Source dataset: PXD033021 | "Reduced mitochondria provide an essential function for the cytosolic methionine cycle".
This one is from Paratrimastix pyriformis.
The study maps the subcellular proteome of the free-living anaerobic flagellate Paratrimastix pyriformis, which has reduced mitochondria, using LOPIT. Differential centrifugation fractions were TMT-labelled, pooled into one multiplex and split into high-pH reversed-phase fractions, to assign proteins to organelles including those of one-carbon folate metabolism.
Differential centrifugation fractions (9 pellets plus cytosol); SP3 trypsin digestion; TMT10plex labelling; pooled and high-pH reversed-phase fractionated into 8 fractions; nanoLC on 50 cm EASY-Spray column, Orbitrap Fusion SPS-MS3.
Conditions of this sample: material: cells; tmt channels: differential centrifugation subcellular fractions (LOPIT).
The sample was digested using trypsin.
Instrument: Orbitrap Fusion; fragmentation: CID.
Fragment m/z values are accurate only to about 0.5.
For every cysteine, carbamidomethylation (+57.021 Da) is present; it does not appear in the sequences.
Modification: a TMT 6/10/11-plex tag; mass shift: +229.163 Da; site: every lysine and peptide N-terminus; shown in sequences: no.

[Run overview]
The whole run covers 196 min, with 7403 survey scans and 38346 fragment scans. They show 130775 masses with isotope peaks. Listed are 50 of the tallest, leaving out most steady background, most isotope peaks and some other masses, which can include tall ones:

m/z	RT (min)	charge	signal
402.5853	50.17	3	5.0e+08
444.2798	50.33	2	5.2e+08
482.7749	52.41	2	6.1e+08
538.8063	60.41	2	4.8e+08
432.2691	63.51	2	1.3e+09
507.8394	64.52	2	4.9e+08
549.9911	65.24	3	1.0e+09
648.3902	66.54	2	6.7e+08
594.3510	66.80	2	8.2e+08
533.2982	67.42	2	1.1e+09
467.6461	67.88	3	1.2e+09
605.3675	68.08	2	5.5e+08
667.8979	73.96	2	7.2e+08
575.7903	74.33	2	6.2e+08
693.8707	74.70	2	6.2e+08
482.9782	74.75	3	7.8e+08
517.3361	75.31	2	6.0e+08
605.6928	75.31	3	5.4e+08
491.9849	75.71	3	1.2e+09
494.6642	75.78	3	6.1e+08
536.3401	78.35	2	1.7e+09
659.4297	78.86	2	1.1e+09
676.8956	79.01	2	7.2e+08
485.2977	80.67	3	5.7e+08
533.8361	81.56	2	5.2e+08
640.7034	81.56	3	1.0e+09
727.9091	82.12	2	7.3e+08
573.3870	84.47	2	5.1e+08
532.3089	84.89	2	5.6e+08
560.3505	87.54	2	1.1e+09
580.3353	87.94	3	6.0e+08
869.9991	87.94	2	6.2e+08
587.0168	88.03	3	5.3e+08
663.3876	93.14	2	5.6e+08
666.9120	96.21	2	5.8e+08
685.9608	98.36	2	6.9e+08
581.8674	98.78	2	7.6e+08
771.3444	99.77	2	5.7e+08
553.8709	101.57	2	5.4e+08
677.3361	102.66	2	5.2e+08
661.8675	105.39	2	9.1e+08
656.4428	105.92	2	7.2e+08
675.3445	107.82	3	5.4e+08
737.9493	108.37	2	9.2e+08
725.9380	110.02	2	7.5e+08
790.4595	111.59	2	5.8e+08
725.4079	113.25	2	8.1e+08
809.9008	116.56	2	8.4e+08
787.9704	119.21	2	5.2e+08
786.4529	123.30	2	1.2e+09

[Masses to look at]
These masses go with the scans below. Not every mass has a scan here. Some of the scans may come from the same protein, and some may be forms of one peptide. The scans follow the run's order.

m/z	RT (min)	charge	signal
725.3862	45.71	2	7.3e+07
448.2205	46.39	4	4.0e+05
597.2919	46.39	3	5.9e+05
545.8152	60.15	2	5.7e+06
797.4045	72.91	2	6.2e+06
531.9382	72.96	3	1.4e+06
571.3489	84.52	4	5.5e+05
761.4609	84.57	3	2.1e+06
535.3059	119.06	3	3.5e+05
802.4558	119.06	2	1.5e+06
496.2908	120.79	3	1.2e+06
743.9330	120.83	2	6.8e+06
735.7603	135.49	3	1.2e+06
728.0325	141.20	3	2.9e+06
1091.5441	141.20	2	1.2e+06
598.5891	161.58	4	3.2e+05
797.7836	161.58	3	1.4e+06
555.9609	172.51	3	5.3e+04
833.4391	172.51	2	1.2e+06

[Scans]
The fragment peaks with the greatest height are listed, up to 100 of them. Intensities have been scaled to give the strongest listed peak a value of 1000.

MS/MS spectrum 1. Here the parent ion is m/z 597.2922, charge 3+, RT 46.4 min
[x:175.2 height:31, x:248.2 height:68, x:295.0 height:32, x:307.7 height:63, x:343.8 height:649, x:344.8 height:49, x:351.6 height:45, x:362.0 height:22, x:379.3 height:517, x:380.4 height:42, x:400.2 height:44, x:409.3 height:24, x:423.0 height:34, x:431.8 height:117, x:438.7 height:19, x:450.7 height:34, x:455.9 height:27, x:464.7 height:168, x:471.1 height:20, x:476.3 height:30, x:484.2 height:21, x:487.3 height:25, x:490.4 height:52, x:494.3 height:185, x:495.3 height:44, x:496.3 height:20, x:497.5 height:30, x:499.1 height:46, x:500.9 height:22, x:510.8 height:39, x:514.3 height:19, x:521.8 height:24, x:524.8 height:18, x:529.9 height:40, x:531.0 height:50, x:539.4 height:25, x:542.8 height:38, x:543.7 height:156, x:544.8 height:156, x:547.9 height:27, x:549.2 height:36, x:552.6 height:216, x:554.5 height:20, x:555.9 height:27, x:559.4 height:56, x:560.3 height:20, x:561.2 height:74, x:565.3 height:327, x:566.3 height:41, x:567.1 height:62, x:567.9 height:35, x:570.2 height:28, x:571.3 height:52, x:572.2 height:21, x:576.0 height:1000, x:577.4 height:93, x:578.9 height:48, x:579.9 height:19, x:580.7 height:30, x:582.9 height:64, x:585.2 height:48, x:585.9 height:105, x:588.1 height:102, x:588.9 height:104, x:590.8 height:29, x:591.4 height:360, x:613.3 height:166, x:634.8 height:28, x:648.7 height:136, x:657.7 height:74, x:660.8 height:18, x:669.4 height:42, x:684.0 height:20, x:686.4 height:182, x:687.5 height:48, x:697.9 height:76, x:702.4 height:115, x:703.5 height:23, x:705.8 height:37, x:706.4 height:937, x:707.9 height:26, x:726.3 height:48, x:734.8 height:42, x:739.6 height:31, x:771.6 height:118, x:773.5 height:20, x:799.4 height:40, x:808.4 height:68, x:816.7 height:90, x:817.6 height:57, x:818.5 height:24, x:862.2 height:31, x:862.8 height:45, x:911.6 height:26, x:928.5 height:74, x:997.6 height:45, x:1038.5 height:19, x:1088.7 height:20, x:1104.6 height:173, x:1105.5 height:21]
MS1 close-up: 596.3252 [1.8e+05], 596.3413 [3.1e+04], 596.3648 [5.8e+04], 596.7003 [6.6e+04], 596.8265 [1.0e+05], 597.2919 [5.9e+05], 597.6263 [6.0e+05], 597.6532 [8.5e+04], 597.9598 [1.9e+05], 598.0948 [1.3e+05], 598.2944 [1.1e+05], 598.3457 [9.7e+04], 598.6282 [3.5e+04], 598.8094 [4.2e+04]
Top hit: RGAGDLECHAN[Deamidated]GFR, secure
Source protein: FACT complex subunit (PAPYR_6501, A0ABQ8UM38)
Matched peaks:
175.2 → y(1)
343.8 → b(5)^2
379.3 → y(3)
380.4 → y(3) M+1
431.8 → y(7)^2
464.7 → b(7)^2
494.3 → y(4)
495.3 → y(4) M+1
514.3 → b(3)
544.8 → b(8)^2
552.6 → y(9)^2
565.3 → y(5)
566.3 → y(5) M+1
571.3 → b(4)
572.2 → b(4) M+1
591.4 → prec-18^3
613.3 → b(9)^2
648.7 → b(10)^2
669.4 → b(5)-17
686.4 → b(5)
687.5 → b(5) M+1
702.4 → y(6)
703.5 → y(6) M+1
706.4 → b(11)^2
928.5 → b(7)
1088.7 → b(8)
1104.6 → y(9)
1105.5 → y(9) M+1

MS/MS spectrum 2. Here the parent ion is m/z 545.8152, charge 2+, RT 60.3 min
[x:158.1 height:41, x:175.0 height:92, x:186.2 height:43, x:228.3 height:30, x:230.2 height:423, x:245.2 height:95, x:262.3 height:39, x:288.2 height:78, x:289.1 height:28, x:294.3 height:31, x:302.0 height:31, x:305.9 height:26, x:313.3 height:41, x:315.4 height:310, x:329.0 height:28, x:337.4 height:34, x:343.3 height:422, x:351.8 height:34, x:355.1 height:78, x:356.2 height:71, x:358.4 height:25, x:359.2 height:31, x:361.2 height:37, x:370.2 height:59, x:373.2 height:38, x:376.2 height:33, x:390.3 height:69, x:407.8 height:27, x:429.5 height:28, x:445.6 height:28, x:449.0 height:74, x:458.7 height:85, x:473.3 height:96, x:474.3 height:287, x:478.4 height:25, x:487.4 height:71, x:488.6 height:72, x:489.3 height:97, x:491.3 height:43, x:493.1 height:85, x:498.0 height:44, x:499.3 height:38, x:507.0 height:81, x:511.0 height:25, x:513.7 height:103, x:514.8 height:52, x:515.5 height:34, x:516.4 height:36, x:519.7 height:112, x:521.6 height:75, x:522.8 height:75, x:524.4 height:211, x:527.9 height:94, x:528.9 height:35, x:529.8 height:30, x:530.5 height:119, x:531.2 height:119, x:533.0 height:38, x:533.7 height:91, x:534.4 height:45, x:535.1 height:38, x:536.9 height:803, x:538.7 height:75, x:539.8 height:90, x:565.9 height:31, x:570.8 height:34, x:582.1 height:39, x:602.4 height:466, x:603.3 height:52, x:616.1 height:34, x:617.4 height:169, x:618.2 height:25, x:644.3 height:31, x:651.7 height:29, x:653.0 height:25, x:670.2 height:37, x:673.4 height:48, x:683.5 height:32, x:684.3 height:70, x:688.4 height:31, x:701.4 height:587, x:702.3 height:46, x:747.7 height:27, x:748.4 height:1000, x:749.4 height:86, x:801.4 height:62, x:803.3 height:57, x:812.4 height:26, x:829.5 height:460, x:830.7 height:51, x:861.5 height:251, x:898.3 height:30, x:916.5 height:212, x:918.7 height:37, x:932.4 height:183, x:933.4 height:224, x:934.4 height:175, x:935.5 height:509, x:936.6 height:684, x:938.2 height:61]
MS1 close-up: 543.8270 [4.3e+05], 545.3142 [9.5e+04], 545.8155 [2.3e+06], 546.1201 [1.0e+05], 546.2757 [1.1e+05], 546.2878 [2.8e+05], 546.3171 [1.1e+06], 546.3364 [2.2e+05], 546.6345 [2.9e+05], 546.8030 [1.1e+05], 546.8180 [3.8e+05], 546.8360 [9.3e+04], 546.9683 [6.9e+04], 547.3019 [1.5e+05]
Top hit: IMQVQSR, secure
Source protein: Protein MAK16 homolog (PAPYR_2647, A0ABQ8URN0)
Matched peaks:
158.1 → y(1)-17
175.0 → y(1)
245.2 → y(2)-17 or y(4)^2
262.3 → y(2)
315.4 → a(1)
343.3 → b(1)
373.2 → y(3)-17
390.3 → y(3)
474.3 → b(2)
489.3 → y(4)
536.9 → prec-18^2
602.4 → b(3)
603.3 → b(3) M+1
617.4 → y(5)
618.2 → y(5) M+1
683.5 → b(4)-18
701.4 → b(4)
702.3 → b(4) M+1
748.4 → y(6)
749.4 → y(6) M+1
829.5 → b(5)
916.5 → b(6)

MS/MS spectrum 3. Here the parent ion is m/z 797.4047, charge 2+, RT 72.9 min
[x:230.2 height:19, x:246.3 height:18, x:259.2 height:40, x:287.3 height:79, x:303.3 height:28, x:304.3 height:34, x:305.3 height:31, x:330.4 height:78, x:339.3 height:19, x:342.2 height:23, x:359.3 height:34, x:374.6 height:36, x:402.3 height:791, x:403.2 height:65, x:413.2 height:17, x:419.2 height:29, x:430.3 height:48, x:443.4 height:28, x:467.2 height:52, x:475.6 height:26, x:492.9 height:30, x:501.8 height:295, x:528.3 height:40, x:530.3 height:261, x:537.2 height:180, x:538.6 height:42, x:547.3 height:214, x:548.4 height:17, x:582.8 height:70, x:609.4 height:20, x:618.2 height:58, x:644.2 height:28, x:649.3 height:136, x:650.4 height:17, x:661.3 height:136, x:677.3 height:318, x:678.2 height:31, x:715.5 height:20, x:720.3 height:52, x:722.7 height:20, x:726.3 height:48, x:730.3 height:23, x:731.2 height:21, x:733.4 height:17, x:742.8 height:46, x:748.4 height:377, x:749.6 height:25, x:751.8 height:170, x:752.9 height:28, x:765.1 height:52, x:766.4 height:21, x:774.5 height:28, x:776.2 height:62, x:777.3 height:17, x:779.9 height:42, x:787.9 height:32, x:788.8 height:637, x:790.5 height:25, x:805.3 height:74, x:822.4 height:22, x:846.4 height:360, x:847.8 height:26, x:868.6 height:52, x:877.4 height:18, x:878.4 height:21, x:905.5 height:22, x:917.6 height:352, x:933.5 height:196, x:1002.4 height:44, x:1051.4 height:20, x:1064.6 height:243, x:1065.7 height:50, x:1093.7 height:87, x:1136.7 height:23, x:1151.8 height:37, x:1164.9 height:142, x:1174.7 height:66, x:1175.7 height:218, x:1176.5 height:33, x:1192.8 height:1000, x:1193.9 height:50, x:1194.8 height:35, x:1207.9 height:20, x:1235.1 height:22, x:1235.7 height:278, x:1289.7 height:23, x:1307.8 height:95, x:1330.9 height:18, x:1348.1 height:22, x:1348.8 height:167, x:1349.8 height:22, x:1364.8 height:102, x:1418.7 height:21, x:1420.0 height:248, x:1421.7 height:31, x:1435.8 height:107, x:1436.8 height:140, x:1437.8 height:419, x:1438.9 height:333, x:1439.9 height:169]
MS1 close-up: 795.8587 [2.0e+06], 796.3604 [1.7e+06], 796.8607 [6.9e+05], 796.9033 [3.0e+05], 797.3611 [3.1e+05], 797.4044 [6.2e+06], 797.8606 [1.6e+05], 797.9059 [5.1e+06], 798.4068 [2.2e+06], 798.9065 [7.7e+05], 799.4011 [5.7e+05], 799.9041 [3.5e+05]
Top hit: GDQFAGQCAALAR, secure
Source protein: Sec16 Sec23-binding domain-containing protein (PAPYR_5208, A0ABQ8ULS4)
Matched peaks:
246.3 → y(2)
259.2 → a(1)
287.3 → b(1)
342.2 → y(3)-17
359.3 → y(3)
402.3 → b(2)
403.2 → b(2) M+1
430.3 → y(4)
530.3 → b(3)
649.3 → a(4)
661.3 → y(6)
677.3 → b(4)
678.2 → b(4) M+1
748.4 → b(5)
749.6 → b(5) M+1
788.8 → prec-18^2
846.4 → y(8)
917.6 → y(9)
933.5 → b(7)
1064.6 → y(10)
1065.7 → y(10) M+1
1093.7 → b(8)
1164.9 → b(9)
1174.7 → y(11)-18
1175.7 → y(11)-17
1176.5 → y(11)-17 M+1
1192.8 → y(11)
1193.9 → y(11) M+1
1235.7 → b(10)
1289.7 → y(12)-18
1307.8 → y(12)
1348.8 → b(11)
1349.8 → b(11) M+1
1420.0 → b(12)

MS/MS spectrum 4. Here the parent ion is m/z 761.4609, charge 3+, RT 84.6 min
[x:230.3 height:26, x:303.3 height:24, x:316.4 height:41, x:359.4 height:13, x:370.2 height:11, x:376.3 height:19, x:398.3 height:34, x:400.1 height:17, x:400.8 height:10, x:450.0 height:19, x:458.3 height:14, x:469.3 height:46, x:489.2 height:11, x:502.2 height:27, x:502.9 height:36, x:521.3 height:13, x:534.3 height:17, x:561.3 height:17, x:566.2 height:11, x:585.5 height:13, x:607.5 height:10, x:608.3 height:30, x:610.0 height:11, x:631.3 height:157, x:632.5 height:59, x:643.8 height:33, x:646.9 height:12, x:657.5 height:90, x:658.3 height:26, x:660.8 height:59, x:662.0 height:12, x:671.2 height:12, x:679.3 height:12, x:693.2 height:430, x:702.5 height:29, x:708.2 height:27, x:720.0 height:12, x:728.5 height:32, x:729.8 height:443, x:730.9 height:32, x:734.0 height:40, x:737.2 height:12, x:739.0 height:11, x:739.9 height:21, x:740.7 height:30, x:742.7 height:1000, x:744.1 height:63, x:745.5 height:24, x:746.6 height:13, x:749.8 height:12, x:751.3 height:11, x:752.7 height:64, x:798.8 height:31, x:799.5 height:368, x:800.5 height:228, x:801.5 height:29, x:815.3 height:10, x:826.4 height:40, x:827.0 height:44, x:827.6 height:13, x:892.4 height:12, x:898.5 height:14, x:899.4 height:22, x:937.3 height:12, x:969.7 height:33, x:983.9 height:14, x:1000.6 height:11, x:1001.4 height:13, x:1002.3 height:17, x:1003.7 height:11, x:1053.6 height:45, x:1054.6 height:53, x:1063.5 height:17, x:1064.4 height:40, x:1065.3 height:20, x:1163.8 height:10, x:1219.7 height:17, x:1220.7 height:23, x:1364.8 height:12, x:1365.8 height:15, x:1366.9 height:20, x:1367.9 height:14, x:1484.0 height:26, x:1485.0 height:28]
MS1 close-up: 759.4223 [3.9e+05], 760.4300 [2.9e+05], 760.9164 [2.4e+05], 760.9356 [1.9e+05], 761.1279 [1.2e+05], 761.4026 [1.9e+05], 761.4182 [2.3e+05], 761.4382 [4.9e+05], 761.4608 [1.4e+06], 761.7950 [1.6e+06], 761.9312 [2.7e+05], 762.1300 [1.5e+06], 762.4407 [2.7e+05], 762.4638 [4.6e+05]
Top hit: SSLKEPNVAVPAPGTK, secure
Source protein: Sec16 Sec23-binding domain-containing protein (PAPYR_5208, A0ABQ8ULS4)
Matched peaks:
316.4 → y(4)^2
502.2 → b(5)^2
631.3 → y(4)
632.5 → y(4) M+1
657.5 → b(8)^2
693.2 → b(9)^2
702.5 → y(5)
742.7 → b(10)^2
799.5 → y(6)
800.5 → y(6) M+1
826.4 → b(12)^2
969.7 → y(8)
1366.9 → b(9)-18
1367.9 → b(9)-18 M+1
1484.0 → b(10)
1485.0 → b(10) M+1

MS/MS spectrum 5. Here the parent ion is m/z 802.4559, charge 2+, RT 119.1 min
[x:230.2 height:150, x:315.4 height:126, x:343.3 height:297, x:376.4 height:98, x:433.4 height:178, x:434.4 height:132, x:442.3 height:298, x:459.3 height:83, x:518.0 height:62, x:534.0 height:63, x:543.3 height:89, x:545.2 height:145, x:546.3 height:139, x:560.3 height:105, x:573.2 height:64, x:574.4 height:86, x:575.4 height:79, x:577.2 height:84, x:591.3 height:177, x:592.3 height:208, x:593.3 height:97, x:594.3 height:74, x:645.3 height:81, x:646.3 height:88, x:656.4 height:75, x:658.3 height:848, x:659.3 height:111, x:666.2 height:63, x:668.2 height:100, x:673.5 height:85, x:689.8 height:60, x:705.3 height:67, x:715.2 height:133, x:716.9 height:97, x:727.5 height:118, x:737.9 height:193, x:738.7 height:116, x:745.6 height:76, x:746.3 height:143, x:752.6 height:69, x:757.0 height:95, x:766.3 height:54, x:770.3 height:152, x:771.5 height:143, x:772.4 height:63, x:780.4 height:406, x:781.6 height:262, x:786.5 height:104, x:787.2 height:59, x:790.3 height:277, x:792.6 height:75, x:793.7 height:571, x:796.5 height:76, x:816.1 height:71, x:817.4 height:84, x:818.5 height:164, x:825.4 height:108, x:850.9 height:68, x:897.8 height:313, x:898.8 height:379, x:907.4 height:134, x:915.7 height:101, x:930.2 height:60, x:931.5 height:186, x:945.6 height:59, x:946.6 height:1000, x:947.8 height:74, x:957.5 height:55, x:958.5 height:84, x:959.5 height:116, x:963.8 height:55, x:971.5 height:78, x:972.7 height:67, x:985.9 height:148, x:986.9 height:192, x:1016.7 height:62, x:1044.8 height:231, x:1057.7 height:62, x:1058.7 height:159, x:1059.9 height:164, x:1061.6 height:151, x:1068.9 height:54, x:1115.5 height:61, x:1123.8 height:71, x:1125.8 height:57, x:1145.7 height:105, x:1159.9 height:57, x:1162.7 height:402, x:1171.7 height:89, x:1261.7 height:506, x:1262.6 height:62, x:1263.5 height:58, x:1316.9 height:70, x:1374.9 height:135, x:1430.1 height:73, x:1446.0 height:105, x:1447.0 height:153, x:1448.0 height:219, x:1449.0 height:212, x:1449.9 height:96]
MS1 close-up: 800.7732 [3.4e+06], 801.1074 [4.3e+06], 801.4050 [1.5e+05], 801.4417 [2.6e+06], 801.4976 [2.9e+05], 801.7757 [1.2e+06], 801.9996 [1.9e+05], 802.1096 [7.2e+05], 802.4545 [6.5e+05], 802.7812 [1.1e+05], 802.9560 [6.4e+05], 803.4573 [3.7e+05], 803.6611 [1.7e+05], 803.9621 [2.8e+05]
Top hit: LVTDCLLTGNLR, secure
Source protein: Sec16 Sec23-binding domain-containing protein (PAPYR_5208, A0ABQ8ULS4)
Matched peaks:
315.4 → a(1)
343.3 → b(1)
442.3 → b(2)
459.3 → y(4)
543.3 → b(3) or y(5)-17
560.3 → y(5)
656.4 → y(6)-17
658.3 → b(4)
659.3 → b(4) M+1
673.5 → y(6)
786.5 → y(7)
793.7 → prec-18^2
818.5 → b(5)
931.5 → b(6)
946.6 → y(8)
947.8 → y(8) M+1
1016.7 → a(7)
1061.6 → y(9)
1145.7 → b(8)
1162.7 → y(10)
1261.7 → y(11)
1262.6 → y(11) M+1
1316.9 → b(10)

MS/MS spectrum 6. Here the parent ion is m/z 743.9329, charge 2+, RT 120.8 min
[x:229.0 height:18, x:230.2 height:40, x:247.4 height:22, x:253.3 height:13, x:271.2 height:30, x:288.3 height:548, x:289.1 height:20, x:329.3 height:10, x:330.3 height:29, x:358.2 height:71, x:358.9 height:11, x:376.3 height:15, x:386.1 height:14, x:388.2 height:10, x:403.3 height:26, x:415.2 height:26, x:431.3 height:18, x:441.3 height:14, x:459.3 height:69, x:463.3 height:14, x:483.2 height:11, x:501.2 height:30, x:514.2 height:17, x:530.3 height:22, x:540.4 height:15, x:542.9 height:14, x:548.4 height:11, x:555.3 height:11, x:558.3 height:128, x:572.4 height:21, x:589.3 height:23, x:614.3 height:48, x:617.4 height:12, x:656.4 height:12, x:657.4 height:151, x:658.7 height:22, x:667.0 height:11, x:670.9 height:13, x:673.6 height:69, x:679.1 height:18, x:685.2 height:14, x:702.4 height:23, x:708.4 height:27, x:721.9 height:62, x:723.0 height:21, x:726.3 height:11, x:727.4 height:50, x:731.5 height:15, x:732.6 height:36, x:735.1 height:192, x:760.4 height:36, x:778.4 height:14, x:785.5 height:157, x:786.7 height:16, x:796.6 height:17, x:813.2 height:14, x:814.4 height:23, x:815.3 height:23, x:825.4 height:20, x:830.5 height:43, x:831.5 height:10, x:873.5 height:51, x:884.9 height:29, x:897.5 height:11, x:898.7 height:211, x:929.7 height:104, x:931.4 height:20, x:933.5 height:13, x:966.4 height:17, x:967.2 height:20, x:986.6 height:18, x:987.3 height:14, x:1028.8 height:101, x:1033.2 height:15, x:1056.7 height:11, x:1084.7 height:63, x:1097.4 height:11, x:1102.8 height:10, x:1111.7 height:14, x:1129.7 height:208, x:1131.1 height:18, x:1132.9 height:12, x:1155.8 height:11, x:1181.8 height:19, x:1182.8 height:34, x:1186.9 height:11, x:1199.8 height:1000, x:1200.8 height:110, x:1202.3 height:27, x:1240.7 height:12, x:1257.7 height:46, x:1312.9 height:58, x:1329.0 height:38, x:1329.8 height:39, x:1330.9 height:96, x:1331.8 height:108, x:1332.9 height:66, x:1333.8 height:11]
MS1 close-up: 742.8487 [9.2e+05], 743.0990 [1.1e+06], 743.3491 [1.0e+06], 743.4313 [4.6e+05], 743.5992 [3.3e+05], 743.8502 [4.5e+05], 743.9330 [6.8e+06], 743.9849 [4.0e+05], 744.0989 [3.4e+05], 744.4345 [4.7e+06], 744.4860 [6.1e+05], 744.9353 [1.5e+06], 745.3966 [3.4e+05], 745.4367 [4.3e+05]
Top hit: QTVVQLWDLR, secure
Source protein: Sec16 Sec23-binding domain-containing protein (PAPYR_5208, A0ABQ8ULS4)
Matched peaks:
271.2 → y(2)-17
288.3 → y(2)
330.3 → a(1)
358.2 → b(1)
403.3 → y(3)
459.3 → b(2)
558.3 → b(3)
572.4 → y(4)-17
589.3 → y(4)
657.4 → b(4)
702.4 → y(5)
735.1 → prec-18^2
785.5 → b(5)
830.5 → y(6)
831.5 → y(6) M+1
898.7 → b(6)
929.7 → y(7)
1028.8 → y(8)
1084.7 → b(7)
1129.7 → y(9)
1182.8 → b(8)-17
1199.8 → b(8)
1200.8 → b(8) M+1
1312.9 → b(9)

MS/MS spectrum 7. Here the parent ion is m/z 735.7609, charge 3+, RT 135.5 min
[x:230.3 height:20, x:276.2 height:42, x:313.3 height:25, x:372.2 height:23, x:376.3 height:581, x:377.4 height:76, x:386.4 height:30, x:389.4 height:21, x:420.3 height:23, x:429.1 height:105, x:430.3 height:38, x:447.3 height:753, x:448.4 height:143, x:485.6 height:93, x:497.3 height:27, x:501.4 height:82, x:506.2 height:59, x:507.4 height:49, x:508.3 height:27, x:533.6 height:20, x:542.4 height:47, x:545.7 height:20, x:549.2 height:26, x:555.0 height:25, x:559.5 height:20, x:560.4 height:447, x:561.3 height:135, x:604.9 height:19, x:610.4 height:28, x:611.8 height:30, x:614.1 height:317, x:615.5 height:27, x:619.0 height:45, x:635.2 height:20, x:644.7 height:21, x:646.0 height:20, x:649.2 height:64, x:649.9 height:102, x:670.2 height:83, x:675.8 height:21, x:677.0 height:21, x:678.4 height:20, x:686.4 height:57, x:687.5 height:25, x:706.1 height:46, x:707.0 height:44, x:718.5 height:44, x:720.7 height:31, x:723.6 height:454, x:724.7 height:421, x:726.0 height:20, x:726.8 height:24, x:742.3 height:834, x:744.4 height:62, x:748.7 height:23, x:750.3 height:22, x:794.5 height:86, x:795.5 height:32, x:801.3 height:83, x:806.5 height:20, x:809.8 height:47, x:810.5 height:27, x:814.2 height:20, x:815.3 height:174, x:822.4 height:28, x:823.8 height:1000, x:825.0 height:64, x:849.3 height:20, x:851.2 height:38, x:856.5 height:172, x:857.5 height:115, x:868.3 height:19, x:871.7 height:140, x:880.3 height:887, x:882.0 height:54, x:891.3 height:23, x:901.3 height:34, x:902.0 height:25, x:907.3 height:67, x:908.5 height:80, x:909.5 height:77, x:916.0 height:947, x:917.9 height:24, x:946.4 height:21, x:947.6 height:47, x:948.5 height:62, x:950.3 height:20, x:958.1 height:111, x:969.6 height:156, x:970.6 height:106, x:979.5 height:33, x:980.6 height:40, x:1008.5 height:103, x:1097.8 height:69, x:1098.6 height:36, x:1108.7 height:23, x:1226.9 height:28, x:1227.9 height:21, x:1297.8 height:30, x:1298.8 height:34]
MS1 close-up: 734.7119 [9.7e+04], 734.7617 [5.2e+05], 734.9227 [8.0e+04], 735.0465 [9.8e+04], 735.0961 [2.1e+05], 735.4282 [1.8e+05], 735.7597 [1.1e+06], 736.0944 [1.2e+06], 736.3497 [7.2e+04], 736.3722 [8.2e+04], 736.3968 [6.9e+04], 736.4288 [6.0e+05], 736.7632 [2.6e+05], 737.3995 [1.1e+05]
Top hit: SLAGQGLLQEANAYLAK, secure
Source protein: Sec16 Sec23-binding domain-containing protein (PAPYR_5208, A0ABQ8ULS4)
Matched peaks:
376.3 → y(1)
377.4 → y(1) M+1
447.3 → y(2)
448.4 → y(2) M+1
485.6 → b(8)^2
501.4 → b(3)
542.4 → y(3)-18
560.4 → y(3)
561.3 → y(3) M+1
614.1 → b(10)^2
619.0 → y(9)^2
686.4 → b(5)
687.5 → b(5) M+1
723.6 → y(4)
742.3 → b(13)^2
794.5 → y(5)
795.5 → y(5) M+1
823.8 → b(14)^2
856.5 → b(7)
857.5 → b(7) M+1
880.3 → b(15)^2
916.0 → b(16)^2
969.6 → b(8)
970.6 → b(8) M+1
1097.8 → b(9)
1098.6 → b(9) M+1
1108.7 → y(8)
1297.8 → b(11)

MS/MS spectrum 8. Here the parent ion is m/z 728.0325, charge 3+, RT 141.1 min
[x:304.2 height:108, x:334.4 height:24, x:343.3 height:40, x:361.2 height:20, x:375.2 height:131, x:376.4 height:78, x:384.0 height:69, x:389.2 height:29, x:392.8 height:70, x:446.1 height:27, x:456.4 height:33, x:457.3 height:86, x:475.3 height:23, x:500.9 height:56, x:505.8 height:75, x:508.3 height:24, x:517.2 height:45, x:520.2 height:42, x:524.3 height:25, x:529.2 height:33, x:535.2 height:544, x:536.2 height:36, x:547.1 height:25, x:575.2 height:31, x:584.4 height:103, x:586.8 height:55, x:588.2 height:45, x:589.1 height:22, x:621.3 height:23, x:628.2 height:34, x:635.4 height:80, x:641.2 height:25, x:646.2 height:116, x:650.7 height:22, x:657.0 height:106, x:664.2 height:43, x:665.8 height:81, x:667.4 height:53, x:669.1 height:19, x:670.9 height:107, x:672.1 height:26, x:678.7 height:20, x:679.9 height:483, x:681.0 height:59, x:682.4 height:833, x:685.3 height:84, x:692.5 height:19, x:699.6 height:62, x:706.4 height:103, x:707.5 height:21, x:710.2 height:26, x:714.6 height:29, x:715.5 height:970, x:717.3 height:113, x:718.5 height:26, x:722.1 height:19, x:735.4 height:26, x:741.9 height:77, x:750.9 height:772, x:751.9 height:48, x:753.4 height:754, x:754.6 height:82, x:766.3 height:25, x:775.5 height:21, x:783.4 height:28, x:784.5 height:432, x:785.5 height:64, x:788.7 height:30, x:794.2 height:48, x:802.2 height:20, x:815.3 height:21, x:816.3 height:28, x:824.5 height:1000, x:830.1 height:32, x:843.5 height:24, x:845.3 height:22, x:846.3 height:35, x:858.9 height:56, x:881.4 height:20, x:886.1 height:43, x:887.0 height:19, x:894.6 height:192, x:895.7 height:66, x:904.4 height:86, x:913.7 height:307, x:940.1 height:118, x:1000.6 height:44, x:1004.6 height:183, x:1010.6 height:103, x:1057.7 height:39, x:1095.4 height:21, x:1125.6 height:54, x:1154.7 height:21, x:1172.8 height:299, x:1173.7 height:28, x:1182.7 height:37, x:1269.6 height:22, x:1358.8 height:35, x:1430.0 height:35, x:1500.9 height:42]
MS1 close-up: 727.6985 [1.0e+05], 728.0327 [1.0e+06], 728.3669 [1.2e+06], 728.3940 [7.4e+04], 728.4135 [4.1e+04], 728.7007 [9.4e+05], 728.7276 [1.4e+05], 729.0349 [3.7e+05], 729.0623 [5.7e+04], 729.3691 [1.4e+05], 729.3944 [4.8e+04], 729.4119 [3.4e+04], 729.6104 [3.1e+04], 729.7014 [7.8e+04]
Top hit: LLQTVESGDWAAFCAER, secure
Source protein: Sec16 Sec23-binding domain-containing protein (PAPYR_5208, A0ABQ8ULS4)
Matched peaks:
304.2 → y(2)
343.3 → b(1)
375.2 → y(3)
456.4 → b(2)
457.3 → b(6)^2
505.8 → y(8)^2
535.2 → y(4)
536.2 → y(4) M+1
584.4 → b(3)
635.4 → y(11)^2
670.9 → b(10)-18^2
679.9 → b(10)^2
682.4 → y(5)
685.3 → b(4)
706.4 → b(11)-18^2
715.5 → b(11)^2
735.4 → y(6)-18
750.9 → b(12)^2
753.4 → y(6)
784.5 → b(5)
785.5 → b(5) M+1
824.5 → y(7) or b(13)^2
904.4 → b(14)^2
913.7 → b(6)
940.1 → b(15)^2
1000.6 → b(7)
1004.6 → b(16)^2
1010.6 → y(8)
1057.7 → b(8)
1125.6 → y(9)
1172.8 → b(9)
1173.7 → b(9) M+1
1269.6 → y(11)
1358.8 → b(10)
1500.9 → b(12)

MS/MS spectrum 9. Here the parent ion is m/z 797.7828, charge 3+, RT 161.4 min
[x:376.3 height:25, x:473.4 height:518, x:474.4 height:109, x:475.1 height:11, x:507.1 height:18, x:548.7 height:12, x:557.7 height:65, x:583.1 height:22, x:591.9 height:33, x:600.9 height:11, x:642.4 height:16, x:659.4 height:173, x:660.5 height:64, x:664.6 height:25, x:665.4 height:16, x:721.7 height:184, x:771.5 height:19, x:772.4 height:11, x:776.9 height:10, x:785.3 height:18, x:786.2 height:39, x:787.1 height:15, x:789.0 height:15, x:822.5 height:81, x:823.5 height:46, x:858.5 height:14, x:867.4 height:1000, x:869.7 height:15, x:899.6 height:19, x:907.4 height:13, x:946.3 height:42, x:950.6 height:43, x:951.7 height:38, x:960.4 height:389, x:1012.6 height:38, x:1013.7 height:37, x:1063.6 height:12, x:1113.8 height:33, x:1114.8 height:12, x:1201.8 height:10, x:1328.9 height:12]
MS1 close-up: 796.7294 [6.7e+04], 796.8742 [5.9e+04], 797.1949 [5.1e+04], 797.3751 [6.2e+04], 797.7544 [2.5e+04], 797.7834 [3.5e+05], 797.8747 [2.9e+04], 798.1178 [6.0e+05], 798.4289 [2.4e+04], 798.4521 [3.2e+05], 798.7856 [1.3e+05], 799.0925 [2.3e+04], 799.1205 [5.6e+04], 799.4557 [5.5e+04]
Top hit: VEALEQITSQLQYWPK, secure
Source protein: Protein MAK16 homolog (PAPYR_2647, A0ABQ8URN0)
Matched peaks:
376.3 → y(1)
473.4 → y(2)
474.4 → y(2) M+1
557.7 → b(8)^2
591.9 → b(9)-18^2
659.4 → y(3)
660.5 → y(3) M+1
721.7 → b(11)^2
771.5 → b(5)
772.4 → b(5) M+1
822.5 → y(4)
823.5 → y(4) M+1
867.4 → b(13)^2
899.6 → b(6)
950.6 → y(5)
960.4 → b(14)^2
1012.6 → b(7)
1113.8 → b(8)
1114.8 → b(8) M+1

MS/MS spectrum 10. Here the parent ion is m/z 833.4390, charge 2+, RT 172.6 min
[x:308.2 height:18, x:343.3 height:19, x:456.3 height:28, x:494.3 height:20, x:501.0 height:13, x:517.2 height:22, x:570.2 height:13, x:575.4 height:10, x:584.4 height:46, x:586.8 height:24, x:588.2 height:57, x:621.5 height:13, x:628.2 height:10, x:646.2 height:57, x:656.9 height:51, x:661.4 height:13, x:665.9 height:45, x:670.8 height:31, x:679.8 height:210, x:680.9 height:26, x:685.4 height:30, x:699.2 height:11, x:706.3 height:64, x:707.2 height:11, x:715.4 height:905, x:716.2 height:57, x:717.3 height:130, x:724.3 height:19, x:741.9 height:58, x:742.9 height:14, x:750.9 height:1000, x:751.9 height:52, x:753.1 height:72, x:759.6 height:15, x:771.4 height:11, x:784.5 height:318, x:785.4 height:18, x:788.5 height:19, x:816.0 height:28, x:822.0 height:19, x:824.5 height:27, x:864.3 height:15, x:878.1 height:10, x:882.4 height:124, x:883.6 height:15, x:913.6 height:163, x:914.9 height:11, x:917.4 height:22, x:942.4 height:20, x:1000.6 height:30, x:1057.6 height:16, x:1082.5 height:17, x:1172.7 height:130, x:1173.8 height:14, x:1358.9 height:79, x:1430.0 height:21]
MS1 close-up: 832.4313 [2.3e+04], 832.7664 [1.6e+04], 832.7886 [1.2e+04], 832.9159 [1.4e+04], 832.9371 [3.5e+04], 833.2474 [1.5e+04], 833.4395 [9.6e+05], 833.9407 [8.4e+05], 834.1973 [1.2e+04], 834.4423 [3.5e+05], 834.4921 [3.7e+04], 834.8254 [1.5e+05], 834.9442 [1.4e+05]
Compared with scan 8, this peptide measures about 516.21 Da lighter. Recurring here: scan 8's b(3), b(4), b(5), b(6), b(7), b(8), b(9) and b(10). Shifted by that mass: that scan's y(8) to 494.3 (y(4) here).
Top hit: LLQTVESGDWAAF, secure
Source protein: Sec16 Sec23-binding domain-containing protein (PAPYR_5208, A0ABQ8ULS4)
Matched peaks:
456.3 → b(2)
494.3 → y(4)
584.4 → b(3)
685.4 → b(4)
784.5 → b(5)
785.4 → b(5) M+1
824.5 → prec-18^2
882.4 → y(8)
913.6 → b(6)
1000.6 → b(7)
1057.6 → b(8)
1172.7 → b(9)
1173.8 → b(9) M+1
1358.9 → b(10)

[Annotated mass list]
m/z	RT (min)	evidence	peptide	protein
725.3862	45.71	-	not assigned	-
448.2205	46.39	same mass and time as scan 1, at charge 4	RGAGDLECHAN[Deamidated]GFR	FACT complex subunit (A0ABQ8UM38)
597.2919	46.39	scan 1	RGAGDLECHAN[Deamidated]GFR	FACT complex subunit (A0ABQ8UM38)
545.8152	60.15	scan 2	IMQVQSR	Protein MAK16 homolog (A0ABQ8URN0)
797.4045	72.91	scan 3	GDQFAGQCAALAR	Sec16 Sec23-binding domain-containing protein (A0ABQ8ULS4)
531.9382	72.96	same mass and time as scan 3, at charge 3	GDQFAGQCAALAR	Sec16 Sec23-binding domain-containing protein (A0ABQ8ULS4)
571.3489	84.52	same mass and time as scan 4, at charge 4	SSLKEPNVAVPAPGTK	Sec16 Sec23-binding domain-containing protein (A0ABQ8ULS4)
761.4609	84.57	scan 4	SSLKEPNVAVPAPGTK	Sec16 Sec23-binding domain-containing protein (A0ABQ8ULS4)
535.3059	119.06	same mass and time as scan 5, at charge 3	LVTDCLLTGNLR	Sec16 Sec23-binding domain-containing protein (A0ABQ8ULS4)
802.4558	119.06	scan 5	LVTDCLLTGNLR	Sec16 Sec23-binding domain-containing protein (A0ABQ8ULS4)
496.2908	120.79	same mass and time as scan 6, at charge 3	QTVVQLWDLR	Sec16 Sec23-binding domain-containing protein (A0ABQ8ULS4)
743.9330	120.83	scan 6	QTVVQLWDLR	Sec16 Sec23-binding domain-containing protein (A0ABQ8ULS4)
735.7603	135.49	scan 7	SLAGQGLLQEANAYLAK	Sec16 Sec23-binding domain-containing protein (A0ABQ8ULS4)
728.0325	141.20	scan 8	LLQTVESGDWAAFCAER	Sec16 Sec23-binding domain-containing protein (A0ABQ8ULS4)
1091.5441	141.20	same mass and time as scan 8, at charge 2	LLQTVESGDWAAFCAER	Sec16 Sec23-binding domain-containing protein (A0ABQ8ULS4)
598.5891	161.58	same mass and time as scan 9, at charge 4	VEALEQITSQLQYWPK	Protein MAK16 homolog (A0ABQ8URN0)
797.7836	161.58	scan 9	VEALEQITSQLQYWPK	Protein MAK16 homolog (A0ABQ8URN0)
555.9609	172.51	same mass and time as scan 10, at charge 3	LLQTVESGDWAAF	Sec16 Sec23-binding domain-containing protein (A0ABQ8ULS4)
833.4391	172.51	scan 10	LLQTVESGDWAAF	Sec16 Sec23-binding domain-containing protein (A0ABQ8ULS4)

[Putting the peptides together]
- Scans 2 and 9: 2 peptides of Protein MAK16 homolog (PAPYR_2647, A0ABQ8URN0). These scans cover residues 87-102 and 115-121 of its 232 residues.
- Scans 3, 4, 5, 6, 7, 8 and 10: 7 peptides of Sec16 Sec23-binding domain-containing protein (PAPYR_5208, A0ABQ8ULS4). These scans cover residues 148-163, 238-247, 412-428, 566-577, 658-670 and 818-834 of its 1128 residues.